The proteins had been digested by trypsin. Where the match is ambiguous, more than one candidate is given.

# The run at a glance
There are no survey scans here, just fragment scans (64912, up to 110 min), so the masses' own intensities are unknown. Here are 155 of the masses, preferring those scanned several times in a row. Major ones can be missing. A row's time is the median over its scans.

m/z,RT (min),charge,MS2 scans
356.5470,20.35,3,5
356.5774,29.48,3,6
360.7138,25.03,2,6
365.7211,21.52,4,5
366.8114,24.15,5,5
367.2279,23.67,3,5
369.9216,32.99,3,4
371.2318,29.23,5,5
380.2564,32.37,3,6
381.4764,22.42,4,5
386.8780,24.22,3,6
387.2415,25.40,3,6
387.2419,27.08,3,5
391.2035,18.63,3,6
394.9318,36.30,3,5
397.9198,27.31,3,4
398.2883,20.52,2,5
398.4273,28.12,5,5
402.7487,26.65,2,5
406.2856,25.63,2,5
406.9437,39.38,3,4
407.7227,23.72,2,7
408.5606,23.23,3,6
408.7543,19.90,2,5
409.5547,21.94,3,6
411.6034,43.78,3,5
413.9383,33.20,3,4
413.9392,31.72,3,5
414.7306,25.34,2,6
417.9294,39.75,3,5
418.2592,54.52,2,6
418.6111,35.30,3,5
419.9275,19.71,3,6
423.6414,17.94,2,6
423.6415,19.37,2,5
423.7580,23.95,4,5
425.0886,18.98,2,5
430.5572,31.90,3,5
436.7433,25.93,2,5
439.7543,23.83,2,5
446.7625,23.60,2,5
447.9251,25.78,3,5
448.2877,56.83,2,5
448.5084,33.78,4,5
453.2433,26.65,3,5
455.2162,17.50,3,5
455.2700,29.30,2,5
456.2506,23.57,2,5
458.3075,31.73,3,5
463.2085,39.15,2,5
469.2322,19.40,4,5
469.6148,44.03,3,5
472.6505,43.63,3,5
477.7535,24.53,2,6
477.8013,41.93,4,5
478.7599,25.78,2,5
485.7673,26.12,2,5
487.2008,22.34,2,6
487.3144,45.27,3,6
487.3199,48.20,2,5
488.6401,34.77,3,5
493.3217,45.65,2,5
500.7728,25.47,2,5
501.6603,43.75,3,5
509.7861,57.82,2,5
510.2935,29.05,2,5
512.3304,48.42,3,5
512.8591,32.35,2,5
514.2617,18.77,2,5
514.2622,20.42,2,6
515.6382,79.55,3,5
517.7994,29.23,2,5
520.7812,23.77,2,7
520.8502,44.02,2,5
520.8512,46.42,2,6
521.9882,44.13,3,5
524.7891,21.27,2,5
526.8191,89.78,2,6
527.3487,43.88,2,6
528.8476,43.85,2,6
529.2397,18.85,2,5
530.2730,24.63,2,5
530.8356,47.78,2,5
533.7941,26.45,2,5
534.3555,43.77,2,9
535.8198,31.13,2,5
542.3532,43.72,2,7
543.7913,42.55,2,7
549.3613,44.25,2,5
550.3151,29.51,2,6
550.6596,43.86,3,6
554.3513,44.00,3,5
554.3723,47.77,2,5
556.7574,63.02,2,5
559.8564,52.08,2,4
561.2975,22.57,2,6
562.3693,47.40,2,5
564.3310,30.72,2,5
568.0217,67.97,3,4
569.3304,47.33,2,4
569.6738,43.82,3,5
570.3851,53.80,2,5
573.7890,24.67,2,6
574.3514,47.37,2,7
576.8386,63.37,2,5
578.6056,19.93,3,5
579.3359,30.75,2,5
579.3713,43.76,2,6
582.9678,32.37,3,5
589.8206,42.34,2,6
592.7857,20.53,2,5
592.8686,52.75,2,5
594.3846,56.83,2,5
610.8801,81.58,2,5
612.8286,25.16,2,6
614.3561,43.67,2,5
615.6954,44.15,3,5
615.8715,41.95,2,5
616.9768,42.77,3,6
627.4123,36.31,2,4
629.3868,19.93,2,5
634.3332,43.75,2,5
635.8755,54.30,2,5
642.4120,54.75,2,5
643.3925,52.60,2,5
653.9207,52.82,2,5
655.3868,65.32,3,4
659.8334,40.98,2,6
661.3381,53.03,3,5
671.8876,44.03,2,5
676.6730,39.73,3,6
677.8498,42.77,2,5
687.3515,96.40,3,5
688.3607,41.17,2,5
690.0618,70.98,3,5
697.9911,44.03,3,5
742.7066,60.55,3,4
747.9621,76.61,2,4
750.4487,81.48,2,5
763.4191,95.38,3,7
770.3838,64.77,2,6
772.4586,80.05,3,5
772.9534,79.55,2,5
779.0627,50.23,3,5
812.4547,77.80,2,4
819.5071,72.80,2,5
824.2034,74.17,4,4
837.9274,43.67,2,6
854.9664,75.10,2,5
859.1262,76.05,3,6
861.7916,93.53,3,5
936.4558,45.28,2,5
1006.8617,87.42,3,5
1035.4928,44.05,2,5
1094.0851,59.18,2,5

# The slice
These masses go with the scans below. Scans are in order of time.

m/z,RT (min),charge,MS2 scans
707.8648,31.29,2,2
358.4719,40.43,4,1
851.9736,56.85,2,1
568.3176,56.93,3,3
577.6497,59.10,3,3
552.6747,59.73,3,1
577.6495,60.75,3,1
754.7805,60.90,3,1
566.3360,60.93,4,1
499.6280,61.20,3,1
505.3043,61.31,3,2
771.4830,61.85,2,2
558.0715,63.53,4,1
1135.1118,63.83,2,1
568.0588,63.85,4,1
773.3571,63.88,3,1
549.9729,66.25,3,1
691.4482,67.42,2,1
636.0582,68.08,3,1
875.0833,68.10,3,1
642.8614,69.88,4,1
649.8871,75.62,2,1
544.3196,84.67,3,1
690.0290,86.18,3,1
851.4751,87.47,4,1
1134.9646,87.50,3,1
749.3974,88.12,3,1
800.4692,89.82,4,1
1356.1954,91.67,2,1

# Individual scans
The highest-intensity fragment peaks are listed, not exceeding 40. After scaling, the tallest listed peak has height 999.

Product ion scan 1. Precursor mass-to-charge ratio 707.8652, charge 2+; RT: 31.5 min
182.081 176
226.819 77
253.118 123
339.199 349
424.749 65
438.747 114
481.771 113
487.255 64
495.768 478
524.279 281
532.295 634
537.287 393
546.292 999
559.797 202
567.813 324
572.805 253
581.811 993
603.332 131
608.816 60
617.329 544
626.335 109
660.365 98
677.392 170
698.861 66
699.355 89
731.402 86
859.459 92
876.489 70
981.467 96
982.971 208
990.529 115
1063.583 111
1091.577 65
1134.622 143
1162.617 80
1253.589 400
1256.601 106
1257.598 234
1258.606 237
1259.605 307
Best hit: [+304.2071]-RTDAQNTAAY
Confidence: very high
Fragment ions: y1 (182.08), y2 (253.12), b3 (677.39), b5 (876.49), b5^2+ (438.75), b6 (990.53), b6^2+ (495.77), b7 (1091.58), b7^2+ (546.29), b8 (1162.62), b8^2+ (581.81), b9^2+ (617.33), b3-NH3 (660.37), b4-NH3 (731.40), b5-NH3 (859.46), b6-NH3^2+ (487.26), b7-H2O^2+ (537.29), b8-H2O^2+ (572.81), b9-NH3^2+ (608.82), a7 (1063.58), a8 (1134.62), precursor-H2O^2+ (698.86), precursor-NH3^2+ (699.36)

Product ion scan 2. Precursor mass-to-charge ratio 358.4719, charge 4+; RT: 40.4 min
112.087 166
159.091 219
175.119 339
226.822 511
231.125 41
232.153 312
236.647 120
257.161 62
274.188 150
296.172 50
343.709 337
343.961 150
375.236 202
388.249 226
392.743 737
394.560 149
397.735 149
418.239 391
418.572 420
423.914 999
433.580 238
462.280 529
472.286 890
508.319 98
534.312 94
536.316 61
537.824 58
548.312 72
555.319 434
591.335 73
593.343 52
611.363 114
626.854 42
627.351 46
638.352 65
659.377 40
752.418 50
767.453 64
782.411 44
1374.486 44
Best hit: [+304.2071]-WRGVRPTVR
Confidence: very high
Fragment ions: y1 (175.12), y2 (274.19), y3 (375.24), y4 (472.29), y4^2+ (236.65), y7^2+ (392.74), y2-NH3 (257.16), y5-NH3 (611.36), y7-NH3 (767.45), y8-NH3^2+ (462.28), b3-H2O^2+ (343.71), imm. R-NH3 (112.09), imm. W (159.09)

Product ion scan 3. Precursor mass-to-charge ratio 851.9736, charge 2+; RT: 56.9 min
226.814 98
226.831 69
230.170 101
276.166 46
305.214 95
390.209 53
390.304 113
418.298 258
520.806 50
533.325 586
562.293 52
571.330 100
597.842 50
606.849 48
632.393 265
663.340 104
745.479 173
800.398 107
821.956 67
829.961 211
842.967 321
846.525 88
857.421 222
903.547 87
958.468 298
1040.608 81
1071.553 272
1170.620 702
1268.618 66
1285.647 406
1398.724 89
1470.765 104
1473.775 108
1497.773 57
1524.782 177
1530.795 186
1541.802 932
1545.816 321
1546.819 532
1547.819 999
Best hit: [+304.2071]-LDVLTGHTATNTR
Confidence: very high
Fragment ions: y2 (276.17), y3 (390.21), y5 (562.29), y6 (663.34), y7 (800.40), y8 (857.42), y9 (958.47), y10 (1071.55), y11 (1170.62), y12 (1285.65), b1 (418.30), b2 (533.33), b3 (632.39), b4 (745.48), b5 (846.53), b6 (903.55), b7 (1040.61), b7^2+ (520.81), b8^2+ (571.33), b9^2+ (606.85), y12-NH3 (1268.62), b9-H2O^2+ (597.84), a1 (390.30), precursor-H2O^2+ (842.97), intact tag (305.21)

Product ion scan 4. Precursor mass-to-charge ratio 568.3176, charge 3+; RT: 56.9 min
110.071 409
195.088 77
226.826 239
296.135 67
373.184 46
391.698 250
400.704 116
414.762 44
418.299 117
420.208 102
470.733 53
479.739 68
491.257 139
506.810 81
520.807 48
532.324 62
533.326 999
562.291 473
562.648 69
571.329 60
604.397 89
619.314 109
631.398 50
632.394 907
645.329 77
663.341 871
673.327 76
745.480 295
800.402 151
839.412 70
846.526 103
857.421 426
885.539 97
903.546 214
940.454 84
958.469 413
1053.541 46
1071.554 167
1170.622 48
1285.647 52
The same neutral mass as scan 3, in a different charge state and at about the same time. Shared peaks include that scan's y5, y6, y7, y8, y9, y10, y11 and y12.
Best hit: [+304.2071]-LDVLTGHTATNTR
Confidence: very high
Fragment ions: y4 (491.26), y5 (562.29), y6 (663.34), y7 (800.40), y7^2+ (400.70), y8 (857.42), y9 (958.47), y9^2+ (479.74), y10 (1071.55), y11 (1170.62), y12 (1285.65), b1 (418.30), b2 (533.33), b3 (632.39), b4 (745.48), b5 (846.53), b6 (903.55), b7^2+ (520.81), b8^2+ (571.33), y3-NH3 (373.18), y6-H2O (645.33), y7-H2O^2+ (391.70), y8-H2O (839.41), y8-H2O^2+ (420.21), y9-H2O (940.45), y9-H2O^2+ (470.73), y10-H2O (1053.54), b6-H2O (885.54), a3 (604.40), precursor-NH3^3+ (562.65), int. GH (195.09), int. TGH (296.14), imm. H (110.07)

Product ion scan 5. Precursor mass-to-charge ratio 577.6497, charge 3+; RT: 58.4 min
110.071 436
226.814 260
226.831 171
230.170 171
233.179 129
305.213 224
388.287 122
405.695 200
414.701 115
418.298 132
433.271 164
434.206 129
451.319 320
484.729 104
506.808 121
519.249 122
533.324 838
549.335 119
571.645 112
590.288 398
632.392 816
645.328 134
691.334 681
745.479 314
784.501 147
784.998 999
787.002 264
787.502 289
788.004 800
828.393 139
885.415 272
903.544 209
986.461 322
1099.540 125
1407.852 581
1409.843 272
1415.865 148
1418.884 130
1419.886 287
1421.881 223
Best hit: [+304.2071]-LDVLTGHTAT[+27.9949]NTR
Confidence: low
Alternative assignments: [+304.2071]-LDVLTGHTATNT[+27.9949]R [low]
The fragments leave the site open.
Fragment ions under the best match: y4 (519.25), y5 (590.29), y6 (691.33), y7 (828.39), y7^2+ (414.70), y8 (885.42), y9 (986.46), y10 (1099.54), b1 (418.30), b2 (533.32), b3 (632.39), b4 (745.48), b6 (903.54), y7-H2O^2+ (405.70), y8-H2O^2+ (434.21), y9-H2O^2+ (484.73), precursor-H2O^3+ (571.65), imm. H (110.07), intact tag (305.21)

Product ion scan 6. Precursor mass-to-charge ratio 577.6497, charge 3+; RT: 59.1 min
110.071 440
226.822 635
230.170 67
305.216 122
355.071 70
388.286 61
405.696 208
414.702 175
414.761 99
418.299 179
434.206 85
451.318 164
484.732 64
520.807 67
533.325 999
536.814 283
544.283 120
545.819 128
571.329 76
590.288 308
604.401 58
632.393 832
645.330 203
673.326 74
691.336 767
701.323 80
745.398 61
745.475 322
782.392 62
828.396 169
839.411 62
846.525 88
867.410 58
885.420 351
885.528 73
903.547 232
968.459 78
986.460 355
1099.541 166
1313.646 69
Best hit: [+304.2071]-LDVLTGHTAT[+27.9949]NTR
Confidence: low
Alternative assignments: [+304.2071]-LDVLTGHTATNT[+27.9949]R [low]
The fragments leave the site open.
Fragment ions under the best match: y5 (590.29), y6 (691.34), y7 (828.40), y7^2+ (414.70), y8 (885.42), y9 (986.46), y10 (1099.54), y12 (1313.65), b1 (418.30), b2 (533.33), b3 (632.39), b4 (745.48), b5 (846.53), b6 (903.55), b7^2+ (520.81), b8^2+ (571.33), y6-H2O (673.33), y7-H2O^2+ (405.70), y8-H2O (867.41), y8-H2O^2+ (434.21), y9-H2O (968.46), y9-H2O^2+ (484.73), b6-H2O (885.53), a3 (604.40), imm. H (110.07), intact tag (305.22)

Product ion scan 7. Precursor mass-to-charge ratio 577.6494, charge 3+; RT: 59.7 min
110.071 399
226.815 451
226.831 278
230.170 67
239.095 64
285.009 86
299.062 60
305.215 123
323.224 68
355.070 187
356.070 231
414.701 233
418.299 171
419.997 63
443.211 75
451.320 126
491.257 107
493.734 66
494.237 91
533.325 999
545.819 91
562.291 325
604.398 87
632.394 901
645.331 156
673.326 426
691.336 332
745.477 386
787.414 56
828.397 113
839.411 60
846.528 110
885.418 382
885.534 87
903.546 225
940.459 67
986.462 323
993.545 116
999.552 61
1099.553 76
Compared with scan 3, this peptide measures about 27.99 Da heavier. The peaks in common include that scan's b1, b2, b3, b4, b5, b6 and y5. Moved by the same mass: that scan's y6 to 691.34, y7 to 828.40, y8 to 885.42, y9 to 986.46, y10 to 1099.55.
Best hit: [+304.2071]-LDVLTGHT[+27.9949]ATNTR
Confidence: high
Fragment ions: y4 (491.26), y5 (562.29), y6 (691.34), y7 (828.40), y7^2+ (414.70), y8 (885.42), y8^2+ (443.21), y9 (986.46), y9^2+ (493.73), y10 (1099.55), b1 (418.30), b2 (533.33), b3 (632.39), b4 (745.48), b5 (846.53), b6 (903.55), y6-H2O (673.33), b6-H2O (885.53), a3 (604.40), imm. H (110.07), intact tag (305.22)

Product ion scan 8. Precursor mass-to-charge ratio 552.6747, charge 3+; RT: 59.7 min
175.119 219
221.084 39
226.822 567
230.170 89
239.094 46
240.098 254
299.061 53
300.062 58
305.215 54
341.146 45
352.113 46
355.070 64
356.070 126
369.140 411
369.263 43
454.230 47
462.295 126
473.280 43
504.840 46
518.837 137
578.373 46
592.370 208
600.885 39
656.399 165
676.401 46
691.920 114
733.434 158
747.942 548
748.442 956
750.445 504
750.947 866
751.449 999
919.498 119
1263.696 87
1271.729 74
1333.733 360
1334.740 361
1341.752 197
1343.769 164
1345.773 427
Best hit: [+304.2071]-K[+304.2071]GELFQAVR
Confidence: high
Fragment ions: y1 (175.12), y4 (473.28), y6 (733.43), y8 (919.50), b1^2+ (369.26), b3^2+ (462.30), b4^2+ (518.84), b5^2+ (592.37), b6^2+ (656.40), b7^2+ (691.92), intact tag (305.22)

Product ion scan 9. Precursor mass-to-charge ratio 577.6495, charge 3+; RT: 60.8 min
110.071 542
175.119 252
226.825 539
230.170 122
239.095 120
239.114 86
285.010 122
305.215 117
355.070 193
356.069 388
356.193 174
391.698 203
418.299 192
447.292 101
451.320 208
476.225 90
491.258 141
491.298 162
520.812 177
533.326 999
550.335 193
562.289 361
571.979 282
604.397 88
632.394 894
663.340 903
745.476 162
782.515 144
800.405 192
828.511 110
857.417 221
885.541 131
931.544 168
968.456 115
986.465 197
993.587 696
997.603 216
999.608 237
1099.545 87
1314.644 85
Same precursor as scan 7. A modification may sit on another residue here, which would move the fragments between the two sites. Recurring here: that scan's b1, b2, b3, b4, y4, y5, y9 and y10.
Best hit: [+304.2071]-LDVLT[+27.9949]GHTATNTR
Confidence: high
Fragment ions: y1 (175.12), y4 (491.26), y5 (562.29), y6 (663.34), y7 (800.41), y8 (857.42), y9 (986.47), y10 (1099.55), b1 (418.30), b2 (533.33), b3 (632.39), b4 (745.48), b6 (931.54), y7-H2O^2+ (391.70), y9-H2O (968.46), a3 (604.40), precursor-NH3^3+ (571.98), int. HT (239.11), imm. H (110.07), intact tag (305.22)

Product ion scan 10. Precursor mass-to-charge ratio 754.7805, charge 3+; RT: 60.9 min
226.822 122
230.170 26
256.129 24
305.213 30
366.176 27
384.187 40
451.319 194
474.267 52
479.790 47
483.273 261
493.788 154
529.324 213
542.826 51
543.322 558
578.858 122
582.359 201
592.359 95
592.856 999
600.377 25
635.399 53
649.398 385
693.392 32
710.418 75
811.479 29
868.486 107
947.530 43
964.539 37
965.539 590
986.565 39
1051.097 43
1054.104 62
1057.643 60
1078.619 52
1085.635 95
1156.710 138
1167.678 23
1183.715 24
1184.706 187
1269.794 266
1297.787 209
Best hit: [+304.2071]-GRVPANSVVIPGTQMK[+304.2071]
Confidence: very high
Fragment ions: y1 (451.32), y2 (582.36), y3 (710.42), y5 (868.49), y6 (965.54), y6^2+ (483.27), y7 (1078.62), b7 (986.57), b7^2+ (493.79), b8 (1085.64), b8^2+ (543.32), b9 (1184.71), b9^2+ (592.86), b10 (1297.79), b10^2+ (649.40), y3-NH3 (693.39), y6-H2O (947.53), y6-H2O^2+ (474.27), b3-NH3 (600.38), b9-NH3 (1167.68), a8 (1057.64), a9 (1156.71), a10 (1269.79), int. PGT (256.13), int. PGTQ (384.19), intact tag (305.21)

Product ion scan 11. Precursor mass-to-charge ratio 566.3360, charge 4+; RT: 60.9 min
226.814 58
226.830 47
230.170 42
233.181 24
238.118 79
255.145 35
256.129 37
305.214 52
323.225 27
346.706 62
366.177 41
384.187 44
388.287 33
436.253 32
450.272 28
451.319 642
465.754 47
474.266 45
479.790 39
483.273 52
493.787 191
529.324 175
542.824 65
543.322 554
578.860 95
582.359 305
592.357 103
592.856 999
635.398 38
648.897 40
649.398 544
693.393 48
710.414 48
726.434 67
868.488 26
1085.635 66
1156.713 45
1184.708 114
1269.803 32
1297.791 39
Same neutral mass as scan 10, in a different charge state and at about the same time. The peaks in common include that scan's b9^2+, b10, b10^2+, y1, y2, y3, y5 and y6^2+.
Best hit: [+304.2071]-GRVPANSVVIPGTQMK[+304.2071]
Confidence: very high
Fragment ions: y1 (451.32), y2 (582.36), y3 (710.41), y5 (868.49), y6^2+ (483.27), b6^2+ (450.27), b7^2+ (493.79), b8 (1085.64), b8^2+ (543.32), b9 (1184.71), b9^2+ (592.86), b10 (1297.79), b10^2+ (649.40), b12^2+ (726.43), y3-NH3 (693.39), y6-H2O^2+ (474.27), a9 (1156.71), int. PGT-H2O (238.12), int. PGT (256.13), int. PGTQ (384.19), intact tag (305.21)

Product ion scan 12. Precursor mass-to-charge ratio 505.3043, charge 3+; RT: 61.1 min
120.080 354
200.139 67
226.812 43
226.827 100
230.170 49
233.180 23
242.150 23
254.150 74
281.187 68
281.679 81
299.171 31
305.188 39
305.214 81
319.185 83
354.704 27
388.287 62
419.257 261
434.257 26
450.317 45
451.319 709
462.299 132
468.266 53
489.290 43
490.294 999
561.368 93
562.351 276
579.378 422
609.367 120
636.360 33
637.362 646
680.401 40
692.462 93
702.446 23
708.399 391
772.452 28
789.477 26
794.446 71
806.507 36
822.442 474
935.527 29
Best hit: [+304.2071]-NAFANLQK[+304.2071]
Confidence: very high
Fragment ions: y1 (451.32), y2 (579.38), y3 (692.46), y4 (806.51), b1 (419.26), b2 (490.29), b3 (637.36), b4 (708.40), b5 (822.44), b6 (935.53), y2-H2O (561.37), y2-NH3 (562.35), y2-NH3^2+ (281.68), y4-NH3 (789.48), a2 (462.30), a3 (609.37), a4 (680.40), a5 (794.45), int. LQ (242.15), int. ANL (299.17), imm. F (120.08), intact tag (305.21)

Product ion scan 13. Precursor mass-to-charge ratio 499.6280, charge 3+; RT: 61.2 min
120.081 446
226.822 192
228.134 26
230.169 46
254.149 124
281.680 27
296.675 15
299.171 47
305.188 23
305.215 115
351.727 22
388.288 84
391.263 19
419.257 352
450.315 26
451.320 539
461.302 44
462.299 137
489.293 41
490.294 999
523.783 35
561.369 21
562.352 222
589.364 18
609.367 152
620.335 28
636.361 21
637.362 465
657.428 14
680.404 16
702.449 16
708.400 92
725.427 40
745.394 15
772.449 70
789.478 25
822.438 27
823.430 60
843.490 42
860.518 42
Relative to scan 12, this peptide measures about 17.03 Da lighter. Recurring here: scan 12's b1, b2, b3, b4, b5 and y1. Moved by the same mass: scan 12's y2 to 562.35, y4 to 789.48.
Best hit: [+304.2071]-NAFANLQ[-17.0265]K[+304.2071]
Confidence: low
Alternative assignments: [+304.2071]-NAFAN[-17.0265]LQK[+304.2071] [very low]
The fragments leave the site open.
Fragment ions under the best match: y1 (451.32), y2 (562.35), y2^2+ (281.68), y4 (789.48), y5 (860.52), b1 (419.26), b2 (490.29), b3 (637.36), b4 (708.40), b5 (822.44), y3-H2O (657.43), y4-NH3 (772.45), y5-NH3 (843.49), b3-NH3 (620.34), a1 (391.26), a2 (462.30), a3 (609.37), a4 (680.40), int. NL (228.13), int. ANL (299.17), imm. F (120.08), intact tag (305.22)

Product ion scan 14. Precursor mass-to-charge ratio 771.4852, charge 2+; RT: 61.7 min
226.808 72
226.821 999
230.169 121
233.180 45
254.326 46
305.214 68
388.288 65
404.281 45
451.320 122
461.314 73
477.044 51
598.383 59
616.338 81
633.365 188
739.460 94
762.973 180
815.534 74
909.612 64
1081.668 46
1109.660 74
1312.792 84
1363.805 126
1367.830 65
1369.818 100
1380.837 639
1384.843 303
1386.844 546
Best hit: [+304.2071]-RGDIVVFK[+304.2071]
Confidence: very high
Fragment ions: y1 (451.32), y2 (598.38), y5 (909.61), y7 (1081.67), b1 (461.31), b3 (633.37), b3-NH3 (616.34), precursor-NH3^2+ (762.97), intact tag (305.21)

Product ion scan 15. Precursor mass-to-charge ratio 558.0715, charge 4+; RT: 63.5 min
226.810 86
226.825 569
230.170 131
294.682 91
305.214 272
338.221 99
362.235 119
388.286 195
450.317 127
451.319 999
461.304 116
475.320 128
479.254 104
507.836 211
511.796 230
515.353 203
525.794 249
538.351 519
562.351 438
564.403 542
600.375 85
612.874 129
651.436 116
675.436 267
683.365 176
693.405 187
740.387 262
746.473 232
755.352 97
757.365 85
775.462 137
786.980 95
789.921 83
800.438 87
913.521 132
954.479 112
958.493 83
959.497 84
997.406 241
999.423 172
Best hit: [+304.2071]-NHIMLHVTDNVLSK[+304.2071]
Confidence: very high
Fragment ions: y1 (451.32), y2 (538.35), y3 (651.44), b4 (800.44), b5 (913.52), b6^2+ (525.79), b9^2+ (683.37), b10^2+ (740.39), b11^2+ (789.92), intact tag (305.21)

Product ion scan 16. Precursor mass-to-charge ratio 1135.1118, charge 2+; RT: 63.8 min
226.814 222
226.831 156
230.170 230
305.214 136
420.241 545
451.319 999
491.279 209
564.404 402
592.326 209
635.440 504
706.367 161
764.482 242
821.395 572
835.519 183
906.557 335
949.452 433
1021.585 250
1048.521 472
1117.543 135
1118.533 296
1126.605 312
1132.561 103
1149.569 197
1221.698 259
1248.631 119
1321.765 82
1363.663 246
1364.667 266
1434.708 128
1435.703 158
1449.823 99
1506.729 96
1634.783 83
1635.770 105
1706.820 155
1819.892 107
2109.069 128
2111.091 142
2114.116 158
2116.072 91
Best hit: [+304.2071]-DATNDQVTVDAAEAIK[+304.2071]
Confidence: very high
Fragment ions: y1 (451.32), y2 (564.40), y3 (635.44), y4 (764.48), y5 (835.52), y6 (906.56), y7 (1021.59), y9 (1221.70), b1 (420.24), b2 (491.28), b3 (592.33), b4 (706.37), b5 (821.40), b6 (949.45), b7 (1048.52), b8 (1149.57), b9 (1248.63), b10 (1363.66), b11 (1434.71), b13 (1634.78), precursor-NH3^2+ (1126.61), intact tag (305.21), b10 isotope (1364.67), b11 isotope (1435.70)

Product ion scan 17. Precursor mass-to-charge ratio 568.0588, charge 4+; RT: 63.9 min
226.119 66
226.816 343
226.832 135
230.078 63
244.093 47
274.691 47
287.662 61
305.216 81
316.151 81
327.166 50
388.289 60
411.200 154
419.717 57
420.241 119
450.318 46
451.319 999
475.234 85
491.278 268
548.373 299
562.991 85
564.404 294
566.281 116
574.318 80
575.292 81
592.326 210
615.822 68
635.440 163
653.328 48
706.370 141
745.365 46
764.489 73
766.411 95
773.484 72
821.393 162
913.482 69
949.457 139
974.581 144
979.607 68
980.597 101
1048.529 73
The same neutral mass as scan 16, in a different charge state and at about the same time. Recurring here: that scan's b4, b5, b6, b7, y1, y2, y3 and y4.
Best hit: [+304.2071]-DATNDQVTVDAAEAIK[+304.2071]
Confidence: very high
Fragment ions: y1 (451.32), y2 (564.40), y3 (635.44), y4 (764.49), b1 (420.24), b2 (491.28), b3 (592.33), b4 (706.37), b5 (821.39), b6 (949.46), b7 (1048.53), b3-H2O (574.32), int. ND (230.08), int. DQ (244.09), int. TVD (316.15), intact tag (305.22)

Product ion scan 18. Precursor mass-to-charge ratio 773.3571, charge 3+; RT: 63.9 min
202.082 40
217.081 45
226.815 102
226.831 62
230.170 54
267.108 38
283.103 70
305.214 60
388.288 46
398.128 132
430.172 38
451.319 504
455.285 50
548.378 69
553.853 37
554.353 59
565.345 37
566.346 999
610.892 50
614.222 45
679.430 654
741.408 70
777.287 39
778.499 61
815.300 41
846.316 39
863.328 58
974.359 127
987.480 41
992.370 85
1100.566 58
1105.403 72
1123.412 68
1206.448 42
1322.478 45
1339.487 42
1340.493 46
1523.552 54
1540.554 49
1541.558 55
Best hit: EGNDFYHEMTDSNVIDK[+304.2071]
Confidence: very high
Fragment ions: y1 (451.32), y2 (566.35), y3 (679.43), y4 (778.50), b7 (863.33), b8 (992.37), b9 (1123.41), b11 (1339.49), b13 (1540.55), b3-H2O (283.10), b4-H2O (398.13), b8-H2O (974.36), b9-H2O (1105.40), b10-H2O (1206.45), int. SN (202.08), int. TD (217.08), int. HE (267.11), int. YHE (430.17), intact tag (305.21), b11 isotope (1340.49), b13 isotope (1541.56)

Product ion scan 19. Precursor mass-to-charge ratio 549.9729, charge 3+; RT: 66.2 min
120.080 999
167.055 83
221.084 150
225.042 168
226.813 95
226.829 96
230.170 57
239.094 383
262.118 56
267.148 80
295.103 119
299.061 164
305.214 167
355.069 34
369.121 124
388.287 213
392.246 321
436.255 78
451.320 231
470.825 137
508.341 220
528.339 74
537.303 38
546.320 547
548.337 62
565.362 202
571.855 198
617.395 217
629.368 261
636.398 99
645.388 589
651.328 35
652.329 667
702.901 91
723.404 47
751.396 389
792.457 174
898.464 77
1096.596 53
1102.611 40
Best hit: [+304.2071]-MTDVFNANK[+304.2071]
Confidence: very high
Fragment ions: y1 (451.32), y2 (565.36), y3 (636.40), b1 (436.26), b2 (537.30), b3 (652.33), b4 (751.40), b5 (898.46), y2-NH3 (548.34), a4 (723.40), imm. F (120.08), intact tag (305.21)

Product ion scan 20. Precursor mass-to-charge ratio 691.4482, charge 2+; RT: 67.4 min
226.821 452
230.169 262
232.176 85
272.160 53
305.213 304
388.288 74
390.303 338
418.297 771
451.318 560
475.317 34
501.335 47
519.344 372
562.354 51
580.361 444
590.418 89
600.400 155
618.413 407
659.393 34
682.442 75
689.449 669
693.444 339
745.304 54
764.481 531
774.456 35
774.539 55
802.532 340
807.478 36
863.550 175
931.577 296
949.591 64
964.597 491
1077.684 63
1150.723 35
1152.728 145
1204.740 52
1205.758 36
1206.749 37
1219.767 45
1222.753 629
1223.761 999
Best hit: [+304.2071]-ITVAIEK[+304.2071]
Confidence: very high
Fragment ions: y1 (451.32), y2 (580.36), y3 (693.44), y4 (764.48), y5 (863.55), y6 (964.60), b1 (418.30), b2 (519.34), b3 (618.41), b4 (689.45), b5 (802.53), b6 (931.58), y2-H2O (562.35), b2-H2O (501.34), b3-H2O (600.40), a1 (390.30), a3 (590.42), a5 (774.54), precursor-H2O^2+ (682.44), int. TVA (272.16), intact tag (305.21)

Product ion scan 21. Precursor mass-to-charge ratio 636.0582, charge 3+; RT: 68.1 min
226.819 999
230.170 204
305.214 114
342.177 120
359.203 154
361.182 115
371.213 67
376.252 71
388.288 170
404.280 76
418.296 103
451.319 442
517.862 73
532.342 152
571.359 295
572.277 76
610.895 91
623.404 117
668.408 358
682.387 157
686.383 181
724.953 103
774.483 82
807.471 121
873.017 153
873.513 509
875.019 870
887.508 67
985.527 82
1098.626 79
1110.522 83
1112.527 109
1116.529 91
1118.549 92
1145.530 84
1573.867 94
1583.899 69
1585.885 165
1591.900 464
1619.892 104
Best hit: [+304.2071]-AK[+304.2071]LLADDIVPSR
Confidence: very high
Fragment ions: y3 (359.20), y5 (571.36), y6 (686.38), y9 (985.53), y10 (1098.63), b1 (376.25), b4^2+ (517.86), b6^2+ (610.90), b7^2+ (668.41), b8^2+ (724.95), b9^2+ (774.48), y3-NH3 (342.18), intact tag (305.21)

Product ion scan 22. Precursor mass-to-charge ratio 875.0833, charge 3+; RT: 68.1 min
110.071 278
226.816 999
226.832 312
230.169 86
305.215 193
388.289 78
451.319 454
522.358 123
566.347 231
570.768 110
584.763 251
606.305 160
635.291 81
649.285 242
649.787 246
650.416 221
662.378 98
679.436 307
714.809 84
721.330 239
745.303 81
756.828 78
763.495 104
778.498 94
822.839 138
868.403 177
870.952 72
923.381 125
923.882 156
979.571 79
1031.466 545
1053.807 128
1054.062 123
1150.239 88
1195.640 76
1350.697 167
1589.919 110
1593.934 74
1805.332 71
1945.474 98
Relative to scan 18, the neutral mass is about 305.18 Da heavier. Recurring here: that scan's y1, y2, y3 and y4.
Best hit: [+304.2071]-EGN[+0.9840]DFYHEMTDSNVIDK[+304.2071]
Confidence: high
Fragment ions: y1 (451.32), y2 (566.35), y3 (679.44), y4 (778.50), y6 (979.57), y8 (1195.64), b3 (606.31), b4 (721.33), b5 (868.40), b6 (1031.47), b7^2+ (584.76), b8^2+ (649.29), b9^2+ (714.81), b11^2+ (822.84), b13^2+ (923.38), imm. H (110.07), intact tag (305.22), b8^2+ isotope (649.79), b13^2+ isotope (923.88)

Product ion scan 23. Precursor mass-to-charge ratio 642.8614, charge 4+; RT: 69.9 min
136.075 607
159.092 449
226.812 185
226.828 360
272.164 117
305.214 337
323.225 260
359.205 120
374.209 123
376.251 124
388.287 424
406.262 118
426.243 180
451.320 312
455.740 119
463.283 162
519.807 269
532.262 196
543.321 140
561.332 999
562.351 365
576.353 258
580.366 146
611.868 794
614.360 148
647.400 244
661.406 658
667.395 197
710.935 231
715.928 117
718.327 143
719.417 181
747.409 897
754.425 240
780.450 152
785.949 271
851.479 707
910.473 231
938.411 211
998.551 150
Best hit: [+304.2071]-AGQWYVEK[+304.2071]FPSSEK[+304.2071]
Confidence: very high
Fragment ions: y1 (451.32), y2 (580.37), y3 (667.40), y4 (754.43), y5 (851.48), y5^2+ (426.24), y6 (998.55), y7^2+ (715.93), y8^2+ (780.45), b1 (376.25), b3 (561.33), b4 (747.41), b5 (910.47), b8^2+ (785.95), y2-H2O (562.35), b3-H2O (543.32), a4 (719.42), imm. Y (136.08), imm. W (159.09), intact tag (305.21)

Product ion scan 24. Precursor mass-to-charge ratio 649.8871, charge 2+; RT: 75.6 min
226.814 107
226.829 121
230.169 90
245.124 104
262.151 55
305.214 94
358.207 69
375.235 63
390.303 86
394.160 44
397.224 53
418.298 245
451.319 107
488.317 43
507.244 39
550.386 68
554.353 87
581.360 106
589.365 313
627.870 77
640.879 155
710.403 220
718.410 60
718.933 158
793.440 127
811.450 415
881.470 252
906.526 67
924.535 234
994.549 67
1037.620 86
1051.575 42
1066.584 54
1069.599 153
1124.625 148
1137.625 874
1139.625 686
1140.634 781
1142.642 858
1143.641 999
Best hit: [+304.2071]-LYETLLSR
Confidence: very high
Fragment ions: y2 (262.15), y3 (375.24), y4 (488.32), y5 (589.37), y6 (718.41), y7 (881.47), b1 (418.30), b2 (581.36), b3 (710.40), b4 (811.45), b5 (924.54), b6 (1037.62), y2-NH3 (245.12), y3-NH3 (358.21), b4-H2O (793.44), b5-H2O (906.53), a1 (390.30), precursor-H2O^2+ (640.88), int. YET (394.16), int. YETL (507.24), intact tag (305.21)

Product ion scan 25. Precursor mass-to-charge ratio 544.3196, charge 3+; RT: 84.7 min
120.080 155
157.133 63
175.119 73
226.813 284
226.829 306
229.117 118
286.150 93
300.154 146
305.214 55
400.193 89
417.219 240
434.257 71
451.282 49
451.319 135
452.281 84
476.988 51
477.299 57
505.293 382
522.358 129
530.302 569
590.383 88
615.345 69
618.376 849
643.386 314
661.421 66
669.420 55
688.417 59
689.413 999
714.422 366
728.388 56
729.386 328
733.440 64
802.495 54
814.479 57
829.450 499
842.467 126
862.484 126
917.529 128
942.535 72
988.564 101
Best hit: [+304.2071]-T[+27.9949]ALAIDAIINQR
Confidence: high
Fragment ions: y1 (175.12), y3 (417.22), y4 (530.30), y5 (643.39), y6 (714.42), y7 (829.45), y8 (942.54), b1 (434.26), b2 (505.29), b3 (618.38), b4 (689.41), b5 (802.50), b6 (917.53), b7 (988.56), y2-NH3 (286.15), y3-NH3 (400.19), a2 (477.30), a3 (590.38), a4 (661.42), int. ID (229.12), int. AID (300.15), intact tag (305.21)

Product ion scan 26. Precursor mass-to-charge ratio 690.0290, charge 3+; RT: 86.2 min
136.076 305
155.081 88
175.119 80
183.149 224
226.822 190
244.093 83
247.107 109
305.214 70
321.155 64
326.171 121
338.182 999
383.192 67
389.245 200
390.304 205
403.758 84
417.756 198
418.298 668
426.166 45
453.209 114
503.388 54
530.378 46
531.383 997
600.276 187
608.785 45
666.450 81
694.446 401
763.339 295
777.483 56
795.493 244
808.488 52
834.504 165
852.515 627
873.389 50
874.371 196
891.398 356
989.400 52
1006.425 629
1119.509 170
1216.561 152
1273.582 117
Best hit: [+304.2071]-IIYTGPIDQYFDYR
Confidence: very high
Fragment ions: y1 (175.12), y2 (338.18), y3 (453.21), y4 (600.28), y5 (763.34), y6 (891.40), y7 (1006.43), y8 (1119.51), y9 (1216.56), y9^2+ (608.79), y10 (1273.58), b1 (418.30), b2 (531.38), b3 (694.45), b4 (795.49), b5 (852.52), y2-NH3 (321.16), y6-H2O (873.39), y6-NH3 (874.37), y7-NH3 (989.40), b4-H2O (777.48), b5-H2O (834.50), a1 (390.30), a2 (503.39), a3 (666.45), int. GP (155.08), int. DQ (244.09), int. PID (326.17), int. GPID (383.19), int. YFD (426.17), imm. Y (136.08), intact tag (305.21)

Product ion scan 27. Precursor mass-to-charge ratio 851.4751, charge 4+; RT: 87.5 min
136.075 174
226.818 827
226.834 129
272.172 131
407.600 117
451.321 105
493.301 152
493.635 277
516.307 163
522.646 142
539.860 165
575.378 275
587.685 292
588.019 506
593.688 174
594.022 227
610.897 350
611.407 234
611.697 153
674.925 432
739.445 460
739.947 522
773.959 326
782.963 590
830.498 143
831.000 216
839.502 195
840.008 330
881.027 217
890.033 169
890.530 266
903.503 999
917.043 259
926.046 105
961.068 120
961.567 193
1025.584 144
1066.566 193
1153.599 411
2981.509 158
Best hit: [+304.2071]-LK[+304.2071]VEAAQESLTAAESLSYPTLNFVGR
Confidence: very high
Fragment ions: y8 (903.50), y9 (1066.57), y10 (1153.60), b4^2+ (539.86), b5^2+ (575.38), b6^2+ (610.90), b7^2+ (674.93), b8^2+ (739.45), b9^2+ (782.96), b10^2+ (839.50), b11^2+ (890.03), b13^2+ (961.07), b14^2+ (1025.58), b9-H2O^2+ (773.96), b10-H2O^2+ (830.50), b11-H2O^2+ (881.03), imm. Y (136.08), b8^2+ isotope (739.95), b10-H2O^2+ isotope (831.00), b10^2+ isotope (840.01), b11^2+ isotope (890.53), b13^2+ isotope (961.57)

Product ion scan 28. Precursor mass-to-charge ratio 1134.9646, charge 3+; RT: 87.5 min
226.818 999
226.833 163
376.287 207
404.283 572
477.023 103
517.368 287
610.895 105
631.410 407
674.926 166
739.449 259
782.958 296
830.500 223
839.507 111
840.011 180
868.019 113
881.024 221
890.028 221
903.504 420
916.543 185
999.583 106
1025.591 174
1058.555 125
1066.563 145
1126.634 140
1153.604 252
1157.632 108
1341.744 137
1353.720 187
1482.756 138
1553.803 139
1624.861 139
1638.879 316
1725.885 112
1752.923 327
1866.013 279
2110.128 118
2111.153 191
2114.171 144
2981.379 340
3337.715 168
Same neutral mass as scan 27, at another charge and at about the same time. Shared peaks include scan 27's b8^2+, b9^2+, b10^2+, b11^2+, b14^2+, y8, y9 and y10.
Best hit: [+304.2071]-LK[+304.2071]VEAAQESLTAAESLSYPTLNFVGR
Confidence: high
Fragment ions: y8 (903.50), y9 (1066.56), y10 (1153.60), y12 (1353.72), y13 (1482.76), y14 (1553.80), y15 (1624.86), y16 (1725.89), b6^2+ (610.90), b7^2+ (674.93), b8^2+ (739.45), b9^2+ (782.96), b10^2+ (839.51), b11^2+ (890.03), b14^2+ (1025.59), b10-H2O^2+ (830.50), b11-H2O^2+ (881.02), b12-H2O^2+ (916.54), b10^2+ isotope (840.01)

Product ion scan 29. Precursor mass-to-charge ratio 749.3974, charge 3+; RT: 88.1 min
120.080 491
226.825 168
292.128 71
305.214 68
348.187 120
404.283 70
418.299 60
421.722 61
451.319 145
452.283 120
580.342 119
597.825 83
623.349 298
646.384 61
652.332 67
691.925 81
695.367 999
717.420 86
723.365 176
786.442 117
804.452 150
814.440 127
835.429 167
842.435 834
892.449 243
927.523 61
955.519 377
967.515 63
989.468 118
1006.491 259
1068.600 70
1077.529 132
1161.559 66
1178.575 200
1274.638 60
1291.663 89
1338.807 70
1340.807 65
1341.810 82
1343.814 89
Best hit: [+304.2071]-FQDFILTANGPDSTFIR
Confidence: very high
Fragment ions: y5 (623.35), y7 (835.43), y8 (892.45), y9 (1006.49), y10 (1077.53), y11 (1178.58), y12 (1291.66), b1 (452.28), b2 (580.34), b3 (695.37), b4 (842.44), b5 (955.52), b6 (1068.60), y9-NH3 (989.47), y11-NH3 (1161.56), y12-NH3 (1274.64), a4 (814.44), a5 (927.52), imm. F (120.08), intact tag (305.21)

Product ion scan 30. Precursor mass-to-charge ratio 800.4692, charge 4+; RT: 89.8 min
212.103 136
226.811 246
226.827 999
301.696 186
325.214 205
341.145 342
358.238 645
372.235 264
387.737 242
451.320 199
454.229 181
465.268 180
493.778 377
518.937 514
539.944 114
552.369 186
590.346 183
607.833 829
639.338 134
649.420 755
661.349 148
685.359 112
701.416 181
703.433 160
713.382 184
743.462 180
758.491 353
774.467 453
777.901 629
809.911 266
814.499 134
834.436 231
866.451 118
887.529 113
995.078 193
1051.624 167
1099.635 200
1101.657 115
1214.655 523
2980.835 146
Best hit: [+304.2071]-GVEIAPLVK[+304.2071]EESQLVFAMPTK[+304.2071]
Confidence: very high
Fragment ions: y1 (451.32), y2 (552.37), y3 (649.42), y3^2+ (325.21), b3 (590.35), b4 (703.43), b5 (774.47), b9^2+ (758.49), b11^2+ (887.53), b13^2+ (995.08), b14^2+ (1051.62), b10-NH3^2+ (814.50)

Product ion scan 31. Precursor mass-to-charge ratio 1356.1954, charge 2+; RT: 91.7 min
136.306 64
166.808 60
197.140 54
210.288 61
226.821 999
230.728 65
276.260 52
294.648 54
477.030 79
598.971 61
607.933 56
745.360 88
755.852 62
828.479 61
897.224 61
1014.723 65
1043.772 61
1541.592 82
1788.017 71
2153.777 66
Best hit: unassigned

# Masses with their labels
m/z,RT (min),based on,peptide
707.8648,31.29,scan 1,[+304.2071]-RTDAQNTAAY
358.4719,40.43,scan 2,[+304.2071]-WRGVRPTVR
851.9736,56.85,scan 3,[+304.2071]-LDVLTGHTATNTR
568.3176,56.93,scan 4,[+304.2071]-LDVLTGHTATNTR
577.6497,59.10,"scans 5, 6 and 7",[+304.2071]-LDVLTGHT[+27.9949]ATNTR
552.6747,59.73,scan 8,[+304.2071]-K[+304.2071]GELFQAVR
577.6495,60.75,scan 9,[+304.2071]-LDVLT[+27.9949]GHTATNTR
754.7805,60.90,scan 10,[+304.2071]-GRVPANSVVIPGTQMK[+304.2071]
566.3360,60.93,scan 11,[+304.2071]-GRVPANSVVIPGTQMK[+304.2071]
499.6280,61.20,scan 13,[+304.2071]-NAFANLQ[-17.0265]K[+304.2071] (uncertain)
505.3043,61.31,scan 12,[+304.2071]-NAFANLQK[+304.2071]
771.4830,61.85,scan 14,[+304.2071]-RGDIVVFK[+304.2071]
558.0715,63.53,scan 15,[+304.2071]-NHIMLHVTDNVLSK[+304.2071]
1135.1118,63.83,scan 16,[+304.2071]-DATNDQVTVDAAEAIK[+304.2071]
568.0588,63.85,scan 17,[+304.2071]-DATNDQVTVDAAEAIK[+304.2071]
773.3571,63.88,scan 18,EGNDFYHEMTDSNVIDK[+304.2071]
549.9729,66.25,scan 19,[+304.2071]-MTDVFNANK[+304.2071]
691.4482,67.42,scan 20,[+304.2071]-ITVAIEK[+304.2071]
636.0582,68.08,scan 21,[+304.2071]-AK[+304.2071]LLADDIVPSR
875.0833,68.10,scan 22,[+304.2071]-EGN[+0.9840]DFYHEMTDSNVIDK[+304.2071]
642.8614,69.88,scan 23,[+304.2071]-AGQWYVEK[+304.2071]FPSSEK[+304.2071]
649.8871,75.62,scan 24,[+304.2071]-LYETLLSR
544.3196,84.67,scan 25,[+304.2071]-T[+27.9949]ALAIDAIINQR
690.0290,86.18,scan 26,[+304.2071]-IIYTGPIDQYFDYR
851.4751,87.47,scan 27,[+304.2071]-LK[+304.2071]VEAAQESLTAAESLSYPTLNFVGR
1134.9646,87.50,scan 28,[+304.2071]-LK[+304.2071]VEAAQESLTAAESLSYPTLNFVGR
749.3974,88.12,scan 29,[+304.2071]-FQDFILTANGPDSTFIR
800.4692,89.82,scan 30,[+304.2071]-GVEIAPLVK[+304.2071]EESQLVFAMPTK[+304.2071]
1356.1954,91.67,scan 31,unknown